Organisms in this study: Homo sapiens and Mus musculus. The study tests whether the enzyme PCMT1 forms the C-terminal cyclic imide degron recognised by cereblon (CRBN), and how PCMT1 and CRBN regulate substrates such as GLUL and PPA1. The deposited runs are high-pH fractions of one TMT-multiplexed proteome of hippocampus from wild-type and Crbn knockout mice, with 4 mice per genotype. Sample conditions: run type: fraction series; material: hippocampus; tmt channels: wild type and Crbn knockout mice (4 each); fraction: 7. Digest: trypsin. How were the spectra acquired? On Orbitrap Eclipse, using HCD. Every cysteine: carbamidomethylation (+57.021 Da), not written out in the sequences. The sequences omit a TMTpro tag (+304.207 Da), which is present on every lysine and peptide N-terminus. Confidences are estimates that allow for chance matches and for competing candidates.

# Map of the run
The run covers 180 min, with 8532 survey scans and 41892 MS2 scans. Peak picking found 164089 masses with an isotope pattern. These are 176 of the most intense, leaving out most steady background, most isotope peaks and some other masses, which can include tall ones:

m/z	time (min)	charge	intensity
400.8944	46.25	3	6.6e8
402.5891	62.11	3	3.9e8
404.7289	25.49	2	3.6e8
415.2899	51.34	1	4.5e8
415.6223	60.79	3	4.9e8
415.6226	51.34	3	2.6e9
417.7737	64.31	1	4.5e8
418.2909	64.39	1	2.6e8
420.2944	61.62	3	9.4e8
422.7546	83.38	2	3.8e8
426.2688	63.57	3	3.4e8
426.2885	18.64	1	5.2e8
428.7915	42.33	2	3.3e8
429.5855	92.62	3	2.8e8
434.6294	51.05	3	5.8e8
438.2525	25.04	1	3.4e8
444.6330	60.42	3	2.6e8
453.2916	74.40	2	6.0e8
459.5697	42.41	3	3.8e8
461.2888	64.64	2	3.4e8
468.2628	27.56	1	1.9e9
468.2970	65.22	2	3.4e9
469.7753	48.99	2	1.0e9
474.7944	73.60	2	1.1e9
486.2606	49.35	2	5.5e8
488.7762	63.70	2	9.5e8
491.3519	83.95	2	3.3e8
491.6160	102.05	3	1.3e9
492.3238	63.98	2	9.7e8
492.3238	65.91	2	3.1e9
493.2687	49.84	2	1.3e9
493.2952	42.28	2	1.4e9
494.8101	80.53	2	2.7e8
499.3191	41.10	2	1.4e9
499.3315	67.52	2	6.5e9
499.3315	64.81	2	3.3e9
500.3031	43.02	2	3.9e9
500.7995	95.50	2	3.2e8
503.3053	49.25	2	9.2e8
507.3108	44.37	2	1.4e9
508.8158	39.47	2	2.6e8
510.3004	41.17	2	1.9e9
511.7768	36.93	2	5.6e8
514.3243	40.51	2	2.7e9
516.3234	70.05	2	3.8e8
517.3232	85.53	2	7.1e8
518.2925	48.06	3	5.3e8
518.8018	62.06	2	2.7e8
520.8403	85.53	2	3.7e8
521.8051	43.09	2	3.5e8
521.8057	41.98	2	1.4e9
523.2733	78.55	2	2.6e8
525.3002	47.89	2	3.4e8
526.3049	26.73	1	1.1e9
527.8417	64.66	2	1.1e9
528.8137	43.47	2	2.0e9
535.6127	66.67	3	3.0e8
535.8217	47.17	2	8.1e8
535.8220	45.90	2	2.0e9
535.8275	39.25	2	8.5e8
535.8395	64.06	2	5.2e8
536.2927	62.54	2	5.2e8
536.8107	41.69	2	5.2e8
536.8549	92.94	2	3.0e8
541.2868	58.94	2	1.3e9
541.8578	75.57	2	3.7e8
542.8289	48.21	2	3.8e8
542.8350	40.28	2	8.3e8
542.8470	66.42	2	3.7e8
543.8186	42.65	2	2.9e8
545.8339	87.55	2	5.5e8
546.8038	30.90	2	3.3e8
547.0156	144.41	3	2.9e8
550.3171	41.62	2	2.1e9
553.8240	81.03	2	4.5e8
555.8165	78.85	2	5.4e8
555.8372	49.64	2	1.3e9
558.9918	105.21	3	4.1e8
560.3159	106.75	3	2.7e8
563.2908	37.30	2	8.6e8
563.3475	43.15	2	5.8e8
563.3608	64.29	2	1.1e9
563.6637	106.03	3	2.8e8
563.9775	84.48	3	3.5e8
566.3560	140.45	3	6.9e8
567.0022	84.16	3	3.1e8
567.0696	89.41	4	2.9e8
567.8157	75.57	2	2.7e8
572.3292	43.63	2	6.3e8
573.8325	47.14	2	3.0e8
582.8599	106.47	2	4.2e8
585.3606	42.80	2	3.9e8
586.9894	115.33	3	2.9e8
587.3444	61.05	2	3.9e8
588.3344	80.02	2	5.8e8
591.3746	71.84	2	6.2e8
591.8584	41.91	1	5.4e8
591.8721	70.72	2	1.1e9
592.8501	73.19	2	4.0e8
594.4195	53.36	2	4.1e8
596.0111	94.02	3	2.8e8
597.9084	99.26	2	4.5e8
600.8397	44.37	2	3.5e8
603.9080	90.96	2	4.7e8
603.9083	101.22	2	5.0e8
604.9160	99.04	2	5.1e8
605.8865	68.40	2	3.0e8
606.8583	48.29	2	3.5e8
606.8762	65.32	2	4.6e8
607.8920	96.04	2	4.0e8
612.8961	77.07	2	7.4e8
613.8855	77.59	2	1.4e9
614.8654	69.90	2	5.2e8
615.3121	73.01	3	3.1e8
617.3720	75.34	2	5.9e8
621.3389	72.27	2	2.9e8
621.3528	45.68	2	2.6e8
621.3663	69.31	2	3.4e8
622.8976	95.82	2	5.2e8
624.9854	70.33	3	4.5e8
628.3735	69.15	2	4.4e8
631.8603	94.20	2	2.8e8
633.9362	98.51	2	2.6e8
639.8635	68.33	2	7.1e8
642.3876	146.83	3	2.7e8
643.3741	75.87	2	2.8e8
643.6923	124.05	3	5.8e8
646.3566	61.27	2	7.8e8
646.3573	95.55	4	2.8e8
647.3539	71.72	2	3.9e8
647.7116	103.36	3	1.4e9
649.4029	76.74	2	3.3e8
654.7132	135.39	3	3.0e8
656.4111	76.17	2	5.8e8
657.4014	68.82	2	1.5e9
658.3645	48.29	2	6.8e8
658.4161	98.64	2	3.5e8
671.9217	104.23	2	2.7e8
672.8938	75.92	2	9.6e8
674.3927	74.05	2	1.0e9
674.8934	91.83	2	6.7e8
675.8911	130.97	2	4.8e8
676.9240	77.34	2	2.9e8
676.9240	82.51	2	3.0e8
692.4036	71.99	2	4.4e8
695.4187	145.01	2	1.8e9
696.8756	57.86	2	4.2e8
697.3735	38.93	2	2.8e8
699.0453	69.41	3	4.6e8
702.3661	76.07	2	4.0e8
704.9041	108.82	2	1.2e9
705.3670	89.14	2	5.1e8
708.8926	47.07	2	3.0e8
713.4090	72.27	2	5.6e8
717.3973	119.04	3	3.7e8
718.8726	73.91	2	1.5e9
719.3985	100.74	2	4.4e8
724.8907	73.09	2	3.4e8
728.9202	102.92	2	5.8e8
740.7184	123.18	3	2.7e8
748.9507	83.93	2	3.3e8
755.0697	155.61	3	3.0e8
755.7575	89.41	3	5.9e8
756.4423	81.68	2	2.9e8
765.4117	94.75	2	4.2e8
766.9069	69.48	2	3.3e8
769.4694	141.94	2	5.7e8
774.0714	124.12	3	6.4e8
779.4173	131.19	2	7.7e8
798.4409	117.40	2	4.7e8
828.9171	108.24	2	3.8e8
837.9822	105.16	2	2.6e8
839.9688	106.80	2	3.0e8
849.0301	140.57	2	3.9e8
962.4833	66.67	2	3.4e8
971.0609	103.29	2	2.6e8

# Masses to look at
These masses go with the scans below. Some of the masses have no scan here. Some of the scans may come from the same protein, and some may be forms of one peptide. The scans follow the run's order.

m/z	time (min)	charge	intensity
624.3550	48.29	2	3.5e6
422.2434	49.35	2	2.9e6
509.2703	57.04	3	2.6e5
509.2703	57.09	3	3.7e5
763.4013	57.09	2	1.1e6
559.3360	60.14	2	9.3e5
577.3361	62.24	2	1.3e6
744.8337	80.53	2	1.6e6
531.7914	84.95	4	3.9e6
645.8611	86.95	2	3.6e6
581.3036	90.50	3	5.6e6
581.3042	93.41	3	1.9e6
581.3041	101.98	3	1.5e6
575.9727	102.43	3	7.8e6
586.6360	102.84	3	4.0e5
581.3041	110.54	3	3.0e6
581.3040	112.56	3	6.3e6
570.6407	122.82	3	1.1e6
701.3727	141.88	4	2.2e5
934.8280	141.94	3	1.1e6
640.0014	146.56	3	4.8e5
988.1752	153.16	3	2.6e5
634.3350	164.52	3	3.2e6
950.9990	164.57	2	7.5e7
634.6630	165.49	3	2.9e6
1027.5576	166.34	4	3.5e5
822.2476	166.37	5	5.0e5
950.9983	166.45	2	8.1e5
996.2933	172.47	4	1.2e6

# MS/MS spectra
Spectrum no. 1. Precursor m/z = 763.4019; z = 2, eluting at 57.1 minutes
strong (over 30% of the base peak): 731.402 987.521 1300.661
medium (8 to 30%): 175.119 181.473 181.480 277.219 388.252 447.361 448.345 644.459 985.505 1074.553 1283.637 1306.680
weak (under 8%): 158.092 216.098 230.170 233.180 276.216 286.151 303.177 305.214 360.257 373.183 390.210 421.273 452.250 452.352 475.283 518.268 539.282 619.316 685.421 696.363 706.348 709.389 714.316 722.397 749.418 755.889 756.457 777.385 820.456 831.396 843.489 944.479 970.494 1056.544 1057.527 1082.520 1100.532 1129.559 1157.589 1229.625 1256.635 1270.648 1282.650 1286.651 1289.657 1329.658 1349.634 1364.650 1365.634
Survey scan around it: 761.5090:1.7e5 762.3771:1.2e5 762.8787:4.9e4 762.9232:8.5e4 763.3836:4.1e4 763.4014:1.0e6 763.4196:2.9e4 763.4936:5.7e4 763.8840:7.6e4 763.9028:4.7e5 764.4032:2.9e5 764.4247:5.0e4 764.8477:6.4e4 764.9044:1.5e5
Call: M[Oxidation]SPLASTQSQR (high, 99%)
Source protein: Endonuclease domain-containing 1 protein (Endod1, Q8C522)
Ions assigned: 158.09 is y(1)-NH3 | 175.12 is y(1) | 286.15 is y(2)-NH3 | 303.18 is y(2) | 305.21 is whole tag | 373.18 is y(3)-NH3 | 390.21 is y(3) | 452.25 is b(1) | 475.28 is b(2)-CH4SO | 518.27 is y(4) | 539.28 is b(2) | 619.32 is y(5) | 685.42 is b(4)-CH4SO | 706.35 is y(6) | 731.40 is b(4)-H2O | 749.42 is b(4) | 756.46 is b(5)-CH4SO | 777.39 is y(7) | 820.46 is b(5) | 843.49 is b(6)-CH4SO | 970.49 is y(9)-NH3 | 987.52 is y(9) | 1056.54 is y(10)-H2O | 1057.53 is y(10)-NH3 | 1074.55 is y(10)

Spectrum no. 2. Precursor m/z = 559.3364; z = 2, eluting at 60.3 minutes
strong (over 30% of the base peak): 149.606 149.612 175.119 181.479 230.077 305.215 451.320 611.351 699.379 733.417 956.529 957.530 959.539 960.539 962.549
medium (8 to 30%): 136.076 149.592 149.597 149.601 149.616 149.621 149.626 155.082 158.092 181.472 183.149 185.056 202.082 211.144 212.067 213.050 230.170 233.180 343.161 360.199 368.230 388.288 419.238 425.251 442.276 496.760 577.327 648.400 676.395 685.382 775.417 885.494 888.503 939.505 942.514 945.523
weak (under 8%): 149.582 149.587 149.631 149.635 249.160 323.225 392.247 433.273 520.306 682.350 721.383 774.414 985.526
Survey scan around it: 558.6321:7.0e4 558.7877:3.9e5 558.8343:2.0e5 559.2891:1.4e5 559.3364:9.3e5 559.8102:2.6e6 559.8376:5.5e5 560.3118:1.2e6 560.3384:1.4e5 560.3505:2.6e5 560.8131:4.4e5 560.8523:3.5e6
Call: SQGVGPIR (fairly high, 90%)
Source protein: Golgi-associated PDZ and coiled-coil motif-containing protein (Gopc, Q8BH60)
Ions assigned: 158.09 is y(1)-NH3 | 175.12 is y(1) | 305.22 is whole tag | 368.23 is y(3)-NH3 | 392.25 is b(1) | 425.25 is y(4)-NH3 | 442.28 is y(4) | 520.31 is b(2) | 577.33 is b(3) | 648.40 is a(4) | 676.40 is b(4) | 733.42 is b(5)

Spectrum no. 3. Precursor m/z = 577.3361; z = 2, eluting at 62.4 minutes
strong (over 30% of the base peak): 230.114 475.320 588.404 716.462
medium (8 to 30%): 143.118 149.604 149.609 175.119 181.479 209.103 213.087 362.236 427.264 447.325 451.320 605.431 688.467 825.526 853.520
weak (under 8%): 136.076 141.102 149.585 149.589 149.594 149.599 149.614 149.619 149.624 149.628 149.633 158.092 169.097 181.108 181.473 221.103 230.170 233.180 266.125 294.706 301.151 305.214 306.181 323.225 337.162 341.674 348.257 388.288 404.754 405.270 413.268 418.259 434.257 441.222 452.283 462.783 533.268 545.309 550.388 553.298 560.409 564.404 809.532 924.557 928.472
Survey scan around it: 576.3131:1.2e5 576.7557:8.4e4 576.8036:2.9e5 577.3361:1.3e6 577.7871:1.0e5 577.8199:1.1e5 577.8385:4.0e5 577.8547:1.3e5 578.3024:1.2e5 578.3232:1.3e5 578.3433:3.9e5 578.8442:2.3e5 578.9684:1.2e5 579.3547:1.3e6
Call: GIIQHAPN (fairly high, 95%)
Source protein: Protein NDRG2 (Ndrg2, Q9QYG0)
Ions assigned: 141.10 is internal AP-CO | 169.10 is internal AP | 181.11 is internal HA-CO | 209.10 is internal HA | 213.09 is y(2)-NH3 | 230.11 is y(2) | 266.13 is internal QH | 301.15 is y(3) | 305.21 is whole tag | 337.16 is internal QHA | 362.24 is b(1) | 418.26 is b(5)-H2O 2+ | 427.26 is b(5) 2+ | 447.33 is a(2) | 462.78 is b(6) 2+ | 475.32 is b(2) | 560.41 is a(3) | 588.40 is b(3) | 688.47 is a(4) | 716.46 is b(4) | 825.53 is a(5) | 853.52 is b(5) | 924.56 is b(6)

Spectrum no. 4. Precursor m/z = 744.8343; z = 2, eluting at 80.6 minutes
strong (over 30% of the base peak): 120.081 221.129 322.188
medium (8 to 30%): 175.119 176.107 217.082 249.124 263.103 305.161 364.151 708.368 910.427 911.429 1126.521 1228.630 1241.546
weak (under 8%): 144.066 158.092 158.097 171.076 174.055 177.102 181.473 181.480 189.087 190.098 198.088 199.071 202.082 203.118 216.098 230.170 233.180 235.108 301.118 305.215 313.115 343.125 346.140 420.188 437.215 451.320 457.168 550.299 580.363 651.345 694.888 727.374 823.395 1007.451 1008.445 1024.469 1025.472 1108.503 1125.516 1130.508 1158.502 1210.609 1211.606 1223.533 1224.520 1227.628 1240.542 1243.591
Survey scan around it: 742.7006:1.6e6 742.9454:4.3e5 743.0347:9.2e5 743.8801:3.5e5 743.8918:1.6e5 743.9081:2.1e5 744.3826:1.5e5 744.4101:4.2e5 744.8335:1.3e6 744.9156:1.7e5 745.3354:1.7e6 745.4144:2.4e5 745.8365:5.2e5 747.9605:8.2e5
Call: no peptide assigned

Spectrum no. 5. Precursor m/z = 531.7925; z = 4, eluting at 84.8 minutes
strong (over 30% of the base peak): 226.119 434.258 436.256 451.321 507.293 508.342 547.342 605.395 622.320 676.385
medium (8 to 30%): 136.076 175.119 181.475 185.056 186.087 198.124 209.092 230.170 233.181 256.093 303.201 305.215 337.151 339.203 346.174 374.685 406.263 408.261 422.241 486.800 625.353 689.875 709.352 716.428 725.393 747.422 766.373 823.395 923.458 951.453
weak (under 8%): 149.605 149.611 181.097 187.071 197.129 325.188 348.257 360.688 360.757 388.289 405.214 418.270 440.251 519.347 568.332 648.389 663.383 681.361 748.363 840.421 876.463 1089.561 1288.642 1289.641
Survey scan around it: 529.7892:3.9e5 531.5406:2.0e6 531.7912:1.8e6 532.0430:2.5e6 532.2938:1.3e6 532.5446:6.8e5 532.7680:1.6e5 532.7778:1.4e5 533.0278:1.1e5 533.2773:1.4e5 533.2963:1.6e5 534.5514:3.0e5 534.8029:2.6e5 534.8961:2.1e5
Call: MADSGGQPQLTQPGK picked at isotope +1 (high, 99%)
Source protein: Protein NDRG2 (Ndrg2, Q9QYG0)
Ions assigned: 186.09 is internal GQ | 187.07 is internal AD | 198.12 is internal QP-CO | 226.12 is internal QP | 303.20 is y(3) 2+ | 305.22 is whole tag | 339.20 is internal PQL | 408.26 is a(1) | 436.26 is b(1) | 440.25 is internal PQLT | 451.32 is y(1) | 507.29 is b(2) | 508.34 is y(2) | 605.40 is y(3) | 622.32 is b(3) | 681.36 is a(4) | 709.35 is b(4) | 716.43 is y(4)-NH3 | 748.36 is b(5)-H2O | 766.37 is b(5) | 823.40 is b(6) | 923.46 is a(7) | 951.45 is b(7) | 1289.64 is b(10)

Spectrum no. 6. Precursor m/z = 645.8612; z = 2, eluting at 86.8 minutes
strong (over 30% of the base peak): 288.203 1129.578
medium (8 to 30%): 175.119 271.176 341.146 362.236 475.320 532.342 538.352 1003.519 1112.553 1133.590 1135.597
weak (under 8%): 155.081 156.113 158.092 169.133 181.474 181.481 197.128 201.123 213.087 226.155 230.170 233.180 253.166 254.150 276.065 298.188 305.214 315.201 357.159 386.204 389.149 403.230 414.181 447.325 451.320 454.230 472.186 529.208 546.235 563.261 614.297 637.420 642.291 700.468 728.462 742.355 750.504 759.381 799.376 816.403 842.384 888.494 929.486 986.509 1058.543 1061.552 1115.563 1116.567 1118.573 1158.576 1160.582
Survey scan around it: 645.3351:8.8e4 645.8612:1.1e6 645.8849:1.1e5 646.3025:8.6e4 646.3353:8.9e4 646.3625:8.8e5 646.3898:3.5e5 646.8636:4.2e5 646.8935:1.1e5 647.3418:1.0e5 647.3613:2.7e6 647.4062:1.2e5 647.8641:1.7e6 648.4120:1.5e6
Call: GIGPVCDLR (high, 99%)
Source protein: SEC23-interacting protein (Sec23ip, Q6NZC7)
Ions assigned: 155.08 is internal GP | 158.09 is y(1)-NH3 | 169.13 is internal PV-CO | 175.12 is y(1) | 197.13 is internal PV | 254.15 is internal GPV | 271.18 is y(2)-NH3 | 276.07 is internal CD | 288.20 is y(2) | 305.21 is whole tag | 357.16 is internal PVC | 362.24 is b(1) | 386.20 is y(3)-NH3 | 389.15 is internal CDL | 403.23 is y(3) | 414.18 is internal GPVC | 447.33 is a(2) | 472.19 is internal PVCD | 475.32 is b(2) | 532.34 is b(3) | 546.24 is y(4)-NH3 | 563.26 is y(4) | 700.47 is a(5) | 728.46 is b(5) | 742.36 is y(6)-NH3 | 759.38 is y(6) | 799.38 is y(7)-NH3 | 816.40 is y(7) | 888.49 is b(6) | 929.49 is y(8) | 1003.52 is b(7)

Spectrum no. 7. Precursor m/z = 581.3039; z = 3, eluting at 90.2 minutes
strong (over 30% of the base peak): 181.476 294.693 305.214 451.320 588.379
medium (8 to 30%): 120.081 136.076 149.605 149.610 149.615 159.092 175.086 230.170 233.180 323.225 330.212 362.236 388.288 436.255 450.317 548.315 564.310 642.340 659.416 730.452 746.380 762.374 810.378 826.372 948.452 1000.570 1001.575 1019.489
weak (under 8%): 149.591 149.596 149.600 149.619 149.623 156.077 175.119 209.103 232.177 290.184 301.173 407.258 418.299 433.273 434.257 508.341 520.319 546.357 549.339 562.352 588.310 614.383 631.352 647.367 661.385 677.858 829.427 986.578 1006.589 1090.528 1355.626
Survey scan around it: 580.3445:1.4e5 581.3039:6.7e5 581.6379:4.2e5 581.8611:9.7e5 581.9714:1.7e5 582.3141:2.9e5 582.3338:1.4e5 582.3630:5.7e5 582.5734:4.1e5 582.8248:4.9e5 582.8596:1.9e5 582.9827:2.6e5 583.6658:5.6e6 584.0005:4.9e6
Call: GW[Oxidation]M[Oxidation]DWAAHK (very low, 30%); or GWM[Oxidation]DW[Oxidation]AAHK (very low, 30%); or GW[Oxidation]MDW[Oxidation]AAHK (very low, 10%)
Source protein: Protein NDRG2 (Ndrg2, Q9QYG0), if the peptide is right
Ions assigned for the first candidate: 159.09 is immonium W | 294.69 is y(2) 2+ | 305.21 is whole tag | 330.21 is y(3) 2+ | 362.24 is b(1) | 451.32 is y(1) | 564.31 is b(2) | 588.38 is y(2) | 659.42 is y(3) | 730.45 is y(4) | 762.37 is b(4)-CH4SO | 826.37 is b(4) | 948.45 is b(5)-CH4SO | 1019.49 is b(6)-CH4SO | 1090.53 is b(7)-CH4SO

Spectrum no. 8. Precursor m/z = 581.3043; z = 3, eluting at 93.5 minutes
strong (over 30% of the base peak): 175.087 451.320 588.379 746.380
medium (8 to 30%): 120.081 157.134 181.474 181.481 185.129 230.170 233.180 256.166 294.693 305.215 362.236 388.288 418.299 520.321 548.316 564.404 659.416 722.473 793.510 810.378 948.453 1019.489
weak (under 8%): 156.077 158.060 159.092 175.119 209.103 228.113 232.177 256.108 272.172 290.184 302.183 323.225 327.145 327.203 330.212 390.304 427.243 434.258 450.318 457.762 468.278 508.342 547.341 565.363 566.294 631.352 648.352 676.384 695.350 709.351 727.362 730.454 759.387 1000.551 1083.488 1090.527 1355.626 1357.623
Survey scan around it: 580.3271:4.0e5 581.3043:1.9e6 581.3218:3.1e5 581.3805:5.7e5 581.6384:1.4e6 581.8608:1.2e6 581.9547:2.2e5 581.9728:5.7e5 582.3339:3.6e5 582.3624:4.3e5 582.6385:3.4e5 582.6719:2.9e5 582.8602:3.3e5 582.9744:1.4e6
Call: GWM[Oxidation]DW[Oxidation]AAHK (fairly high, 90%)
Source protein: Protein NDRG2 (Ndrg2, Q9QYG0)
Ions assigned: 159.09 is immonium W | 294.69 is y(2) 2+ | 305.22 is whole tag | 330.21 is y(3) 2+ | 362.24 is b(1) | 451.32 is y(1) | 520.32 is a(2) | 548.32 is b(2) | 588.38 is y(2) | 631.35 is b(3)-CH4SO | 659.42 is y(3) | 695.35 is b(3) | 730.45 is y(4) | 746.38 is b(4)-CH4SO | 810.38 is b(4) | 948.45 is b(5)-CH4SO | 1019.49 is b(6)-CH4SO | 1083.49 is b(6) | 1090.53 is b(7)-CH4SO

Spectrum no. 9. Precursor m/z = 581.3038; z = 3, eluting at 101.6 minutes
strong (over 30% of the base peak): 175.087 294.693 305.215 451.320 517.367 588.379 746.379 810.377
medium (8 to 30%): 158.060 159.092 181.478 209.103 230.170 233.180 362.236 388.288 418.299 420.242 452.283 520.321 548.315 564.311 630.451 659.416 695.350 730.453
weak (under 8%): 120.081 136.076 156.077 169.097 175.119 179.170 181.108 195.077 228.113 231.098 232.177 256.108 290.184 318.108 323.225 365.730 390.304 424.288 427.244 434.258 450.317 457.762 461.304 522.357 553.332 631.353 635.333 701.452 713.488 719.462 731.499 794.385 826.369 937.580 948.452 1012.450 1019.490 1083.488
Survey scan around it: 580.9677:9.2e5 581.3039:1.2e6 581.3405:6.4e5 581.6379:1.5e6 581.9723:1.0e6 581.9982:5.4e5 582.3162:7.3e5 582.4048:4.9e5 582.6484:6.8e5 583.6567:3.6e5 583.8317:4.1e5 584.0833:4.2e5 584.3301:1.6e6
Call: GWM[Oxidation]DW[Oxidation]AAHK (low, 45%); or GW[Oxidation]MDW[Oxidation]AAHK (very low, 30%)
Source protein: Protein NDRG2 (Ndrg2, Q9QYG0), if the peptide is right
Ions assigned for the first candidate: 159.09 is immonium W | 181.11 is internal AH-CO | 209.10 is internal AH | 294.69 is y(2) 2+ | 305.22 is whole tag | 318.11 is internal DW[Oxidation] | 362.24 is b(1) | 365.73 is y(4) 2+ | 451.32 is y(1) | 520.32 is a(2) | 548.32 is b(2) | 588.38 is y(2) | 631.35 is b(3)-CH4SO | 659.42 is y(3) | 695.35 is b(3) | 730.45 is y(4) | 746.38 is b(4)-CH4SO | 810.38 is b(4) | 948.45 is b(5)-CH4SO | 1012.45 is b(5) | 1019.49 is b(6)-CH4SO | 1083.49 is b(6)

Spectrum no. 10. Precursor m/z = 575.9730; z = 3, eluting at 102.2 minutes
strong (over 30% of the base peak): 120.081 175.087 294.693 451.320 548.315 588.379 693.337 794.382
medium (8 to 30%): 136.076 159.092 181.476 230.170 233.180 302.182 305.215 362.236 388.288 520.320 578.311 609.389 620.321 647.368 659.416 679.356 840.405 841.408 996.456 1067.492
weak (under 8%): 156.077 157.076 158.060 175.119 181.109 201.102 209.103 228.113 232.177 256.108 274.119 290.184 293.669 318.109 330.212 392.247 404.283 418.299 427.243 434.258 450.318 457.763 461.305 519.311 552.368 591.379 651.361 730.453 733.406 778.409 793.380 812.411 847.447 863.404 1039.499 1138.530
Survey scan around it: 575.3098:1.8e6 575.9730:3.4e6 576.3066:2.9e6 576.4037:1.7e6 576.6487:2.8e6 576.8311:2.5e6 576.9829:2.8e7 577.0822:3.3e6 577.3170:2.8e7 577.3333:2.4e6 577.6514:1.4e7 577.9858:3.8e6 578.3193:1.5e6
Compared with scan 8, the neutral mass is about 15.99 Da lighter. The peaks in common include that scan's b(1), b(2), y(1), y(2), y(2) 2+, y(3), y(3) 2+ and y(4). Shifted by that mass: that scan's b(3) to 679.36, b(4) to 794.38, b(6) to 1067.49.
Call: GWMDW[Oxidation]AAHK (high, 98%)
Source protein: Protein NDRG2 (Ndrg2, Q9QYG0)
Ions assigned: 159.09 is immonium W | 181.11 is internal AH-CO | 209.10 is internal AH | 274.12 is internal W[Oxidation]A | 294.69 is y(2) 2+ | 305.22 is whole tag | 318.11 is internal DW[Oxidation] | 330.21 is y(3) 2+ | 362.24 is b(1) | 451.32 is y(1) | 520.32 is a(2) | 548.32 is b(2) | 588.38 is y(2) | 651.36 is a(3) | 659.42 is y(3) | 679.36 is b(3) | 730.45 is y(4) | 794.38 is b(4) | 996.46 is b(5) | 1039.50 is a(6) | 1067.49 is b(6) | 1138.53 is b(7)

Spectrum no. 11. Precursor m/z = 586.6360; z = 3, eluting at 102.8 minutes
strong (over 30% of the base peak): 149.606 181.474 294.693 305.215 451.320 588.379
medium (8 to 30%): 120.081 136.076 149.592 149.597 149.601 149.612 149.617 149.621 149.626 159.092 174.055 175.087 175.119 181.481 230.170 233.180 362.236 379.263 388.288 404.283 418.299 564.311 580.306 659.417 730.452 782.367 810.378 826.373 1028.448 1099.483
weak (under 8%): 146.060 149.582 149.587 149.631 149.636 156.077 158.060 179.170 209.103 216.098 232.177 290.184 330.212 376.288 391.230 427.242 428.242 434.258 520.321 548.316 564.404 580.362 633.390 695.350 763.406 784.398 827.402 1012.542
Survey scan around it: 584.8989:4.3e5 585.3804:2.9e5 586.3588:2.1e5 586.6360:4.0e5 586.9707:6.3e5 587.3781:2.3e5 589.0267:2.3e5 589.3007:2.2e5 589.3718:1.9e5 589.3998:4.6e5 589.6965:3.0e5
Call: GW[Oxidation]MDW[Dioxidation]AAHK (low, 45%); or GWM[Oxidation]DW[Dioxidation]AAHK (low, 40%)
Source protein: Protein NDRG2 (Ndrg2, Q9QYG0)
Ions assigned for the first candidate: 159.09 is immonium W | 294.69 is y(2) 2+ | 305.22 is whole tag | 330.21 is y(3) 2+ | 362.24 is b(1) | 451.32 is y(1) | 564.31 is b(2) | 588.38 is y(2) | 659.42 is y(3) | 695.35 is b(3) | 730.45 is y(4) | 810.38 is b(4) | 1028.45 is b(5) | 1099.48 is b(6)

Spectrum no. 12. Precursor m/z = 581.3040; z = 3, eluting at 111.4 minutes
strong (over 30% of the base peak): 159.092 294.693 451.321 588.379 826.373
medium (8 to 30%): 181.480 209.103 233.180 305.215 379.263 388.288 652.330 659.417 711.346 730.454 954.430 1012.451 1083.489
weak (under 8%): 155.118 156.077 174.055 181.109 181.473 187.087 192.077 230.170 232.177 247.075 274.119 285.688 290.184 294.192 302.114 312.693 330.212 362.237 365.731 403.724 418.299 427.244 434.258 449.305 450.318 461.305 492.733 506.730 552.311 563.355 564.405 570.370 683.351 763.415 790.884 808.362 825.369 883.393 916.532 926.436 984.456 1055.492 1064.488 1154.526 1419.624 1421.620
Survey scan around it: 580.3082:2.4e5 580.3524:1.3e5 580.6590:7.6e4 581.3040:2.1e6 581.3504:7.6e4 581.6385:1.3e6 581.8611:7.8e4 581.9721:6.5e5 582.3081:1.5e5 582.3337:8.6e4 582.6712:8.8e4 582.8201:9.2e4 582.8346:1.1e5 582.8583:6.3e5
The same precursor as scan 8, but 18 min later. A modification may sit on another residue here, which would move the fragments between the two sites. Recurring here: that scan's b(1), b(6), y(1), y(2), y(2) 2+, y(3), y(3) 2+ and y(4).
Call: GW[Dioxidation]MDWAAHK (fairly high, 85%); or GWM[Dioxidation]DWAAHK (very low, 5%)
Source protein: Protein NDRG2 (Ndrg2, Q9QYG0)
Ions assigned for the first candidate: 159.09 is immonium W | 181.11 is internal AH-CO | 209.10 is internal AH | 247.08 is internal MD | 274.12 is internal DW-CO | 294.69 is y(2) 2+ | 302.11 is internal DW | 305.22 is whole tag | 330.21 is y(3) 2+ | 362.24 is b(1) | 365.73 is y(4) 2+ | 451.32 is y(1) | 552.31 is a(2) | 570.37 is y(2)-H2O | 588.38 is y(2) | 659.42 is y(3) | 683.35 is a(3) | 711.35 is b(3) | 730.45 is y(4) | 808.36 is b(4)-H2O | 826.37 is b(4) | 916.53 is y(5) | 984.46 is a(5) | 1012.45 is b(5) | 1055.49 is a(6) | 1083.49 is b(6) | 1154.53 is b(7)

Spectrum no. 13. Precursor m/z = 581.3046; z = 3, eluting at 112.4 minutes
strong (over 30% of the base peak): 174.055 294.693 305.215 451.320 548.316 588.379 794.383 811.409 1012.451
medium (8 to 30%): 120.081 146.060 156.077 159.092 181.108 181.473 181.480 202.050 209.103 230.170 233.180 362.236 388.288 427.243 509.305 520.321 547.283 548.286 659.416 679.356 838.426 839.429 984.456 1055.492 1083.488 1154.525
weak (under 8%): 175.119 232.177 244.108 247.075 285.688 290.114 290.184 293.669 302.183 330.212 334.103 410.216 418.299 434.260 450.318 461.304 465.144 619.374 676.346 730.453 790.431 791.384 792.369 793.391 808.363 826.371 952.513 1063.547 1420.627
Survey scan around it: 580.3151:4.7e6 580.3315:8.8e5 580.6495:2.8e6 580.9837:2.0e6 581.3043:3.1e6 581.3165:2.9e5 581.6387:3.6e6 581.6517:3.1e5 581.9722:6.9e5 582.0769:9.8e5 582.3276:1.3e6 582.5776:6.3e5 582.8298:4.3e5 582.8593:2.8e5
Same precursor as scan 12. A modification may sit on another residue here, which would move the fragments between the two sites. Shared peaks include that scan's b(6), b(7), y(1), y(2), y(2) 2+, y(3), y(3) 2+ and y(4).
Call: GWMDW[Dioxidation]AAHK (fairly high, 85%)
Source protein: Protein NDRG2 (Ndrg2, Q9QYG0)
Ions assigned: 159.09 is immonium W | 181.11 is internal AH-CO | 209.10 is internal AH | 247.08 is internal MD | 290.11 is internal W[Dioxidation]A | 294.69 is y(2) 2+ | 305.22 is whole tag | 330.21 is y(3) 2+ | 334.10 is internal DW[Dioxidation] | 362.24 is b(1) | 451.32 is y(1) | 465.14 is internal MDW[Dioxidation] | 520.32 is a(2) | 548.32 is b(2) | 588.38 is y(2) | 659.42 is y(3) | 679.36 is b(3) | 730.45 is y(4) | 794.38 is b(4) | 984.46 is a(5) | 1012.45 is b(5) | 1055.49 is a(6) | 1063.55 is y(6) | 1083.49 is b(6) | 1154.53 is b(7)

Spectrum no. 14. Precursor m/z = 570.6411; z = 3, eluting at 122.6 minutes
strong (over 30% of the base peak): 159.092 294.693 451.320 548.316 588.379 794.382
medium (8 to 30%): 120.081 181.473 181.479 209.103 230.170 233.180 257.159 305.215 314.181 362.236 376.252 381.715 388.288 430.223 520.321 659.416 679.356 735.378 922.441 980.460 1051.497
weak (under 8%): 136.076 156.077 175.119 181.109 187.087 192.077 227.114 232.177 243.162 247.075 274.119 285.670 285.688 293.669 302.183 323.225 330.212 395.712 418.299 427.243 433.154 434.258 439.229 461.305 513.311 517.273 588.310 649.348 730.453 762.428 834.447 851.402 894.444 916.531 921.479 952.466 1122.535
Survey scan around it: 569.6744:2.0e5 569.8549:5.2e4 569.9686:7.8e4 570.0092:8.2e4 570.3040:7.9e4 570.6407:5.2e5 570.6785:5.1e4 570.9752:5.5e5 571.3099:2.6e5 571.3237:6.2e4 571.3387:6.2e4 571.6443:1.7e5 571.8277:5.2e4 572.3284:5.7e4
Relative to scan 10, this peptide measures about 16.00 Da lighter. Recurring here: that scan's b(3), b(4), y(1), y(2), y(2) 2+, y(3), y(3) 2+ and y(4). Moved by the same mass: that scan's b(5) to 980.46, b(6) to 1051.50, b(7) to 1122.54.
Call: GWMDWAAHK (high, 99%)
Source protein: Protein NDRG2 (Ndrg2, Q9QYG0)
Ions assigned: 159.09 is immonium W | 181.11 is internal AH-CO | 209.10 is internal AH | 247.08 is internal MD | 294.69 is y(2) 2+ | 305.22 is whole tag | 330.21 is y(3) 2+ | 362.24 is b(1) | 433.15 is internal WMD | 451.32 is y(1) | 520.32 is a(2) | 548.32 is b(2) | 588.38 is y(2) | 659.42 is y(3) | 679.36 is b(3) | 730.45 is y(4) | 794.38 is b(4) | 916.53 is y(5) | 952.47 is a(5) | 980.46 is b(5) | 1051.50 is b(6) | 1122.54 is b(7)

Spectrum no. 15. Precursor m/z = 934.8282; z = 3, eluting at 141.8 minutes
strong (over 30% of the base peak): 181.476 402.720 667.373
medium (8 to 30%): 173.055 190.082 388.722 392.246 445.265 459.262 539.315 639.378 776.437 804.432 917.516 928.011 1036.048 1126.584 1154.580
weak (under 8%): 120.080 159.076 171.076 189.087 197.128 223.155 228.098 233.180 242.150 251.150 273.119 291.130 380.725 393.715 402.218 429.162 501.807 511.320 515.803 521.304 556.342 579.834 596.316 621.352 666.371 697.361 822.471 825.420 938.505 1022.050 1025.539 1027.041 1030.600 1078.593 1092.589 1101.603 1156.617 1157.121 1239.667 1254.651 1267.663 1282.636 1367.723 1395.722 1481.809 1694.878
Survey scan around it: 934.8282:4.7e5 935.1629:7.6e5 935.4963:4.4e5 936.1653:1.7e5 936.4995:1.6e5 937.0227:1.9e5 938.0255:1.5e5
Call: SFQHLLQTLNRPDSELQLSTGN (high, 99%)
Source protein: Alpha-1-antitrypsin 1-4 (Serpina1d, Q00897) (or a close relative)
Ions assigned: 120.08 is immonium F | 159.08 is internal TG | 171.08 is internal ST-H2O | 173.06 is y(2)-NH3 | 189.09 is internal ST | 190.08 is y(2) | 223.16 is internal HL-CO | 242.15 is internal LQ | 251.15 is internal HL | 273.12 is y(3)-H2O | 291.13 is y(3) | 392.25 is b(1) | 393.72 is b(4)-H2O 2+ | 402.72 is b(4) 2+ | 429.16 is internal PDSE | 459.26 is b(5) 2+ | 511.32 is a(2) | 515.80 is b(6) 2+ | 521.30 is b(2)-H2O | 539.32 is b(2) | 579.83 is b(7) 2+ | 621.35 is b(8)-H2O 2+ | 639.38 is a(3) | 667.37 is b(3) | 776.44 is a(4) | 804.43 is b(4) | 917.52 is b(5) | 928.01 is b(13) 2+ | 1027.04 is b(15)-H2O 2+ | 1030.60 is b(6) | 1036.05 is b(15) 2+ | 1092.59 is b(16) 2+ | 1156.62 is b(17) 2+ | 1157.12 is b(17) 2+ 13C

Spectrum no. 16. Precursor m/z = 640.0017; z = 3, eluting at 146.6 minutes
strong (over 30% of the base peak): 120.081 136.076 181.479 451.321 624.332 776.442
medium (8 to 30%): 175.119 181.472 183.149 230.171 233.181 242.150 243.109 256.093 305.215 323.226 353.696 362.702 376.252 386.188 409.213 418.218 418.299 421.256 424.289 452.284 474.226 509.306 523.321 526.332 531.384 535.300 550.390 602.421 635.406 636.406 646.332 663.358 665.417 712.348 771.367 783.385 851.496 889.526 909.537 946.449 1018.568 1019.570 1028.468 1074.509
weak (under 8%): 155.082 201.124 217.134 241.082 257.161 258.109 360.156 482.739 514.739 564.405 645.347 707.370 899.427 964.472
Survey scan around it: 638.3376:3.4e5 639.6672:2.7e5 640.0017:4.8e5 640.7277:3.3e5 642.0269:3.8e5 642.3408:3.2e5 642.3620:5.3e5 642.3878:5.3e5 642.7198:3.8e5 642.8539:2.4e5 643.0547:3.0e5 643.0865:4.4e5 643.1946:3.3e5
Call: FGDM[Oxidation]QEIIQNFVR picked at isotope +1 (high, 99%)
Source protein: Protein NDRG2 (Ndrg2, Q9QYG0)
Ions assigned: 120.08 is immonium F | 175.12 is y(1) | 257.16 is y(2)-NH3 | 305.22 is whole tag | 421.26 is y(3) | 424.29 is a(1) | 452.28 is b(1) | 509.31 is b(2) | 535.30 is y(4) | 624.33 is b(3) | 646.33 is y(5)-NH3 | 663.36 is y(5) | 707.37 is b(4)-CH4SO | 771.37 is b(4) | 776.44 is y(6) | 889.53 is y(7) | 899.43 is b(5) | 964.47 is b(6)-CH4SO | 1018.57 is y(8) | 1019.57 is y(8) 13C | 1028.47 is b(6)

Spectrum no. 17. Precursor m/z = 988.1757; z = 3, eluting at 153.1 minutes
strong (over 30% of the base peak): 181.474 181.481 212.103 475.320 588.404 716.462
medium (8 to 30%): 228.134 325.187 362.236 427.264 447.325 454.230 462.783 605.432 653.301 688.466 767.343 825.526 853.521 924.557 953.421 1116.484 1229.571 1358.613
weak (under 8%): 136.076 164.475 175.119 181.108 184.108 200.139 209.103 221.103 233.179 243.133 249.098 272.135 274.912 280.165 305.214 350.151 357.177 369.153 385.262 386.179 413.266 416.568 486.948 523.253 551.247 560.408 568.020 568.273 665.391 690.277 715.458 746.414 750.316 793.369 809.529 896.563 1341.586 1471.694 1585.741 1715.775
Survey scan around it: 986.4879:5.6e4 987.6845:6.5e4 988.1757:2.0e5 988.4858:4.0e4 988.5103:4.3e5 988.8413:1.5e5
Against scan 3, the neutral mass is about 1808.85 Da heavier. Recurring here: that scan's b(1), b(2), b(3), b(4), b(5), b(5) 2+, b(6) and b(6) 2+.
Call: GIIQHAPNLENIELYWNSYNNR (high, 99%)
Source protein: Protein NDRG2 (Ndrg2, Q9QYG0)
Ions assigned: 136.08 is immonium Y | 175.12 is y(1) | 181.11 is internal HA-CO | 184.11 is internal PN-CO | 200.14 is internal NL-CO | 209.10 is internal HA | 212.10 is internal PN | 228.13 is internal NL | 243.13 is internal LE | 272.14 is y(2)-NH3 | 305.21 is whole tag | 325.19 is internal PNL | 350.15 is internal YW | 357.18 is internal NLE | 362.24 is b(1) | 386.18 is y(3)-NH3 | 427.26 is b(5) 2+ | 447.33 is a(2) | 454.23 is internal PNLE | 462.78 is b(6) 2+ | 475.32 is b(2) | 560.41 is a(3) | 568.27 is internal PNLEN | 588.40 is b(3) | 653.30 is y(5) | 688.47 is a(4) | 716.46 is b(4) | 746.41 is b(11) 2+ | 750.32 is y(6)-NH3 | 767.34 is y(6) | 793.37 is y(12) 2+ | 825.53 is a(5) | 853.52 is b(5) | 896.56 is a(6) | 924.56 is b(6) | 953.42 is y(7) | 1116.48 is y(8) | 1229.57 is y(9) | 1341.59 is y(10)-NH3 | 1358.61 is y(10) | 1471.69 is y(11) | 1585.74 is y(12)

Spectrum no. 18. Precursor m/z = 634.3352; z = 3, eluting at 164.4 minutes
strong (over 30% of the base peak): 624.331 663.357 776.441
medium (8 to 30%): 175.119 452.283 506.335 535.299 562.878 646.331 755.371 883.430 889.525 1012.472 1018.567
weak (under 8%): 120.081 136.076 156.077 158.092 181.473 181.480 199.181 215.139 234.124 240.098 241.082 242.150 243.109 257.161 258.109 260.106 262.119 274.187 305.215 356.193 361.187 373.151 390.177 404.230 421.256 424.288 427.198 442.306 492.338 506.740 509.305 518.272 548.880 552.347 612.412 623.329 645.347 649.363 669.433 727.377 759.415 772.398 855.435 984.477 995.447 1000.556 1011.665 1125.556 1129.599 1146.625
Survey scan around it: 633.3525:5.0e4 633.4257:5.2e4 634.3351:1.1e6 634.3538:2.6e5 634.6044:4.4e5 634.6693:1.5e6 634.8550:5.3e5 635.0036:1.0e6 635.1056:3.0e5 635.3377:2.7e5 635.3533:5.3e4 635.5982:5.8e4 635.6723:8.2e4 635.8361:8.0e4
Call: FGDMQEIIQNFVR (high, 99%)
Source protein: Protein NDRG2 (Ndrg2, Q9QYG0)
Ions assigned: 120.08 is immonium F | 158.09 is y(1)-NH3 | 175.12 is y(1) | 234.12 is internal NF-CO | 240.10 is internal QE-H2O | 242.15 is internal IQ | 243.11 is internal QN | 257.16 is y(2)-NH3 | 258.11 is internal QE | 260.11 is internal MQ | 262.12 is internal NF | 274.19 is y(2) | 305.22 is whole tag | 356.19 is internal IQN | 361.19 is internal NFV | 390.18 is internal QNF | 404.23 is y(3)-NH3 | 421.26 is y(3) | 424.29 is a(1) | 452.28 is b(1) | 509.31 is b(2) | 518.27 is y(4)-NH3 | 535.30 is y(4) | 624.33 is b(3) | 646.33 is y(5)-NH3 | 663.36 is y(5) | 727.38 is a(4) | 755.37 is b(4) | 759.42 is y(6)-NH3 | 776.44 is y(6) | 855.44 is a(5) | 883.43 is b(5) | 889.53 is y(7) | 984.48 is a(6) | 995.45 is b(6)-NH3 | 1000.56 is y(8)-H2O | 1012.47 is b(6) | 1018.57 is y(8) | 1125.56 is b(7) | 1129.60 is y(9)-NH3 | 1146.63 is y(9)

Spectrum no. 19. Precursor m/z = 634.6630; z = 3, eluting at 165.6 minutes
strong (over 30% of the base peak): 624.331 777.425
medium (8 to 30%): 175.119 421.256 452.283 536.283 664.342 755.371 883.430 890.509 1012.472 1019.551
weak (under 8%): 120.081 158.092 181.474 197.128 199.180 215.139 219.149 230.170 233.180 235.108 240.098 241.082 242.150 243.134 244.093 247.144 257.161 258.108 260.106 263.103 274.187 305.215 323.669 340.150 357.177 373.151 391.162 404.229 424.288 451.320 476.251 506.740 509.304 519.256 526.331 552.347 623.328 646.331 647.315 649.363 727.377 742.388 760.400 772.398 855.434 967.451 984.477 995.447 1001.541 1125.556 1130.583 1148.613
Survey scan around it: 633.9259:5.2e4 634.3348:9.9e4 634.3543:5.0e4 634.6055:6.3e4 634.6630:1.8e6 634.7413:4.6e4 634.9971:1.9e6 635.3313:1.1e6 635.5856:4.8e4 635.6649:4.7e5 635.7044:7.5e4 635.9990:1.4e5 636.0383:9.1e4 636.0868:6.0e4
Relative to scan 18, the neutral mass is about 0.98 Da heavier. The peaks in common include scan 18's b(3), b(4), b(5), b(6), b(7), y(1), y(2) and y(3). Moved by the same mass: scan 18's y(4) to 536.28, y(5) to 664.34, y(6) to 777.43, y(7) to 890.51, y(8) to 1019.55.
Call: FGDMQEIIQN[Deamidated]FVR (high, 99%)
Source protein: Protein NDRG2 (Ndrg2, Q9QYG0)
Ions assigned: 120.08 is immonium F | 158.09 is y(1)-NH3 | 175.12 is y(1) | 215.14 is internal EI-CO | 219.15 is internal FV-CO | 235.11 is internal N[Deamidated]F-CO | 240.10 is internal QE-H2O | 242.15 is internal IQ | 243.13 is internal EI | 244.09 is internal QN[Deamidated] | 247.14 is internal FV | 257.16 is y(2)-NH3 | 258.11 is internal QE | 260.11 is internal MQ | 263.10 is internal N[Deamidated]F | 274.19 is y(2) | 305.22 is whole tag | 357.18 is internal IQN[Deamidated] | 391.16 is internal QN[Deamidated]F | 404.23 is y(3)-NH3 | 421.26 is y(3) | 424.29 is a(1) | 452.28 is b(1) | 509.30 is b(2) | 519.26 is y(4)-NH3 | 536.28 is y(4) | 624.33 is b(3) | 647.32 is y(5)-NH3 | 664.34 is y(5) | 727.38 is a(4) | 755.37 is b(4) | 760.40 is y(6)-NH3 | 777.43 is y(6) | 855.43 is a(5) | 883.43 is b(5) | 890.51 is y(7) | 984.48 is a(6) | 995.45 is b(6)-NH3 | 1001.54 is y(8)-H2O | 1012.47 is b(6) | 1019.55 is y(8) | 1125.56 is b(7) | 1130.58 is y(9)-NH3

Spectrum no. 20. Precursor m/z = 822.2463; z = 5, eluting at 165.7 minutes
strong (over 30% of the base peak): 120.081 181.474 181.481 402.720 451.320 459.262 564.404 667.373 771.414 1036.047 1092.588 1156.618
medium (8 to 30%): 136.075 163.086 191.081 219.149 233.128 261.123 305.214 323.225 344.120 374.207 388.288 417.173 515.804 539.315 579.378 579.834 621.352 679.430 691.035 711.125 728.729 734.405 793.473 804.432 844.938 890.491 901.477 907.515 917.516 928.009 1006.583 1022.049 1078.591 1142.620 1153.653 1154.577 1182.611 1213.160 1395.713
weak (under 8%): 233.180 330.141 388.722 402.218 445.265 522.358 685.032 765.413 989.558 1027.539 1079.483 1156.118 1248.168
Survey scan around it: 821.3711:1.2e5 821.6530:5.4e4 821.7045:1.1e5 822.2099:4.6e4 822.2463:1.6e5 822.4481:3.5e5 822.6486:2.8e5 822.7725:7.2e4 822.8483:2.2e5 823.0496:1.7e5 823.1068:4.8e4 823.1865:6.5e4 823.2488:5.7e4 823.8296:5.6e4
Relative to scan 15, the neutral mass is about 1304.73 Da heavier. The peaks in common include scan 15's b(5), b(5) 2+, b(6) 2+, b(7) 2+, b(13) 2+, b(15) 2+, b(16) 2+ and b(17) 2+.
Call: SFQHLLQTLNRPDSELQLSTGNGLFVNNDLK (high, 99%)
Source protein: Alpha-1-antitrypsin 1-4 (Serpina1d, Q00897) (or a close relative)
Ions assigned: 120.08 is immonium F | 305.21 is whole tag | 330.14 is internal TGNG | 344.12 is internal NND | 402.72 is b(4) 2+ | 451.32 is y(1) | 459.26 is b(5) 2+ | 515.80 is b(6) 2+ | 539.32 is b(2) | 564.40 is y(2) | 579.83 is b(7) 2+ | 621.35 is b(8)-H2O 2+ | 667.37 is b(3) | 679.43 is y(3) | 691.04 is b(15) 3+ | 728.73 is b(16) 3+ | 771.41 is b(17) 3+ | 793.47 is y(4) | 804.43 is b(4) | 890.49 is y(5)-NH3 | 907.52 is y(5) | 917.52 is b(5) | 928.01 is b(13) 2+ | 989.56 is y(6)-NH3 | 1006.58 is y(6) | 1027.54 is b(15)-NH3 2+ | 1036.05 is b(15) 2+ | 1092.59 is b(16) 2+ | 1153.65 is y(7) | 1156.62 is b(17) 2+ | 1213.16 is b(18) 2+ | 1248.17 is b(19)-NH3 2+

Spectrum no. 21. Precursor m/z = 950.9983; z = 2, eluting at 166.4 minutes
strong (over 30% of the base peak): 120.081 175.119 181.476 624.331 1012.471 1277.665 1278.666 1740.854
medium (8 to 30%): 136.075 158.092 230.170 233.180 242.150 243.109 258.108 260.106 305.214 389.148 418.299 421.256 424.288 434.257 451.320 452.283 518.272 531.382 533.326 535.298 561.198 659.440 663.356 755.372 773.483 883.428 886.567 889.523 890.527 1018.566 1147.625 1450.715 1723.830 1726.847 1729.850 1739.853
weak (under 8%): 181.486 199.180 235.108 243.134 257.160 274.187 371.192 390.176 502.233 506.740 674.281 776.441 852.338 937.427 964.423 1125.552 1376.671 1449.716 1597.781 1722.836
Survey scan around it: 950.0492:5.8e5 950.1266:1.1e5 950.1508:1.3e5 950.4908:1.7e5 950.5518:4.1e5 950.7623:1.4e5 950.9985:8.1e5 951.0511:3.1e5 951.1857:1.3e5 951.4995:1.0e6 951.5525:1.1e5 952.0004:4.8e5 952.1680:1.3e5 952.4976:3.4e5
Same neutral mass as scan 18, at another charge, but 2 min later. Shared peaks include that scan's y(1), y(2), y(3), y(4), y(5), y(6), y(7) and y(8).
Call: FGDMQEIIQNFVR (high, 99%)
Source protein: Protein NDRG2 (Ndrg2, Q9QYG0)
Ions assigned: 120.08 is immonium F | 158.09 is y(1)-NH3 | 175.12 is y(1) | 257.16 is y(2)-NH3 | 274.19 is y(2) | 305.21 is whole tag | 371.19 is internal QEI | 389.15 is internal MQE | 390.18 is internal QNF | 421.26 is y(3) | 424.29 is a(1) | 452.28 is b(1) | 502.23 is internal MQEI | 518.27 is y(4)-NH3 | 535.30 is y(4) | 624.33 is b(3) | 663.36 is y(5) | 755.37 is b(4) | 776.44 is y(6) | 883.43 is b(5) | 889.52 is y(7) | 890.53 is y(7) 13C | 1012.47 is b(6) | 1018.57 is y(8) | 1125.55 is b(7) | 1277.67 is y(10) | 1449.72 is y(12)

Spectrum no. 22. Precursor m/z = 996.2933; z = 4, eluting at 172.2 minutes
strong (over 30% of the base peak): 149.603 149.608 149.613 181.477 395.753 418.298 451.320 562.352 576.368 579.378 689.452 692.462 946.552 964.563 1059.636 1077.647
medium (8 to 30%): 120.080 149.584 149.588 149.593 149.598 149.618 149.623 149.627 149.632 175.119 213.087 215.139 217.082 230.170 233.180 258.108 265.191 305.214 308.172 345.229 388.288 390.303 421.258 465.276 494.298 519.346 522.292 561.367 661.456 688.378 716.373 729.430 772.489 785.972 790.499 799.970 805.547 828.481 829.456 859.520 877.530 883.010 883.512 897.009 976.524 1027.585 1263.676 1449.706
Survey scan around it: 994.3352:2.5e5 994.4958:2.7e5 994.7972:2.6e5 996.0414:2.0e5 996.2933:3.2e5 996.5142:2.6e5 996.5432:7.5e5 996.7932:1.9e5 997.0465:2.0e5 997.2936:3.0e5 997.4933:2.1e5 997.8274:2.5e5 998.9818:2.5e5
Call: LTGLTSSIPDM[Oxidation]ILGHLFSQEELSGNSELIQK (fairly high, 90%)
Source protein: Protein NDRG2 (Ndrg2, Q9QYG0)
Ions assigned: 120.08 is immonium F | 213.09 is internal PD | 215.14 is internal LT | 217.08 is internal SE | 258.11 is internal QE | 305.21 is whole tag | 308.17 is internal LGH | 390.30 is a(1) | 418.30 is b(1) | 421.26 is internal ILGH | 451.32 is y(1) | 519.35 is b(2) | 561.37 is y(2)-H2O | 562.35 is y(2)-NH3 | 576.37 is b(3) | 579.38 is y(2) | 661.46 is a(4) | 689.45 is b(4) | 692.46 is y(3) | 772.49 is b(5)-H2O | 790.50 is b(5) | 805.55 is y(4) | 859.52 is b(6)-H2O | 877.53 is b(6) | 946.55 is b(7)-H2O | 964.56 is b(7) | 1059.64 is b(8)-H2O | 1077.65 is b(8)

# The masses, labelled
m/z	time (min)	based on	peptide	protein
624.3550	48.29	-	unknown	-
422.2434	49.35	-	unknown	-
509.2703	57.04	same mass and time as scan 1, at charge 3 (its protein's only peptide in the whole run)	M[Oxidation]SPLASTQSQR	Endod1 (rests on one peptide)
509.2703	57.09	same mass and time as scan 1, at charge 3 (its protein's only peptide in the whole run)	M[Oxidation]SPLASTQSQR	Endod1 (rests on one peptide)
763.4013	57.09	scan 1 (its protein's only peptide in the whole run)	M[Oxidation]SPLASTQSQR	Endod1 (rests on one peptide)
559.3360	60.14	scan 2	SQGVGPIR	Gopc
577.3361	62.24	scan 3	GIIQHAPN	Ndrg2
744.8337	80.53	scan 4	unknown	-
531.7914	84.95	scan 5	MADSGGQPQLTQPGK picked at isotope +1	Ndrg2
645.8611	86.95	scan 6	GIGPVCDLR	Sec23ip
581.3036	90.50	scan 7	GW[Oxidation]M[Oxidation]DWAAHK (only a guess)	Ndrg2, if the peptide is right
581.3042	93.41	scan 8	GWM[Oxidation]DW[Oxidation]AAHK	Ndrg2
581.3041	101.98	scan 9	GWM[Oxidation]DW[Oxidation]AAHK (only a guess)	Ndrg2, if the peptide is right
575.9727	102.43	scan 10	GWMDW[Oxidation]AAHK	Ndrg2
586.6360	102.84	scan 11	GW[Oxidation]MDW[Dioxidation]AAHK (site uncertain)	Ndrg2
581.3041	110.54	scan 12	GW[Dioxidation]MDWAAHK (site uncertain)	Ndrg2
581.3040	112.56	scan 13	GWMDW[Dioxidation]AAHK	Ndrg2
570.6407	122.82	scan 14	GWMDWAAHK	Ndrg2
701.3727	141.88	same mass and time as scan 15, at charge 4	SFQHLLQTLNRPDSELQLSTGN	Serpina1d (or a close relative)
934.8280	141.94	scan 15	SFQHLLQTLNRPDSELQLSTGN	Serpina1d (or a close relative)
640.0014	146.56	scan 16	FGDM[Oxidation]QEIIQNFVR picked at isotope +1	Ndrg2
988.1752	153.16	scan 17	GIIQHAPNLENIELYWNSYNNR	Ndrg2
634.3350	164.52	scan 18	FGDMQEIIQNFVR	Ndrg2
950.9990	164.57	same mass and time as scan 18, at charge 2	FGDMQEIIQNFVR	Ndrg2
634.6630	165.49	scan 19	FGDMQEIIQN[Deamidated]FVR	Ndrg2
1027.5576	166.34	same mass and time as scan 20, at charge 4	SFQHLLQTLNRPDSELQLSTGNGLFVNNDLK	Serpina1d (or a close relative)
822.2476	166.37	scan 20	SFQHLLQTLNRPDSELQLSTGNGLFVNNDLK	Serpina1d (or a close relative)
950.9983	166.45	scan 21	FGDMQEIIQNFVR	Ndrg2
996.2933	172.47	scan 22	LTGLTSSIPDM[Oxidation]ILGHLFSQEELSGNSELIQK	Ndrg2

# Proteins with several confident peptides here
- Scans 3, 5, 8, 10, 11, 12, 13, 14, 16, 17, 18, 19, 21 and 22: 6 peptides of Protein NDRG2 (Ndrg2, Q9QYG0). These scans cover residues 85-97, 177-216, 219-240 and 288-302 of its 371 residues. Scans 7 and 9 may belong here too.
- Scans 15 and 20: 2 peptides of Alpha-1-antitrypsin 1-4 (Serpina1d, Q00897). These scans cover residues 113-143 of its 413 residues. Each could also come from a close relative.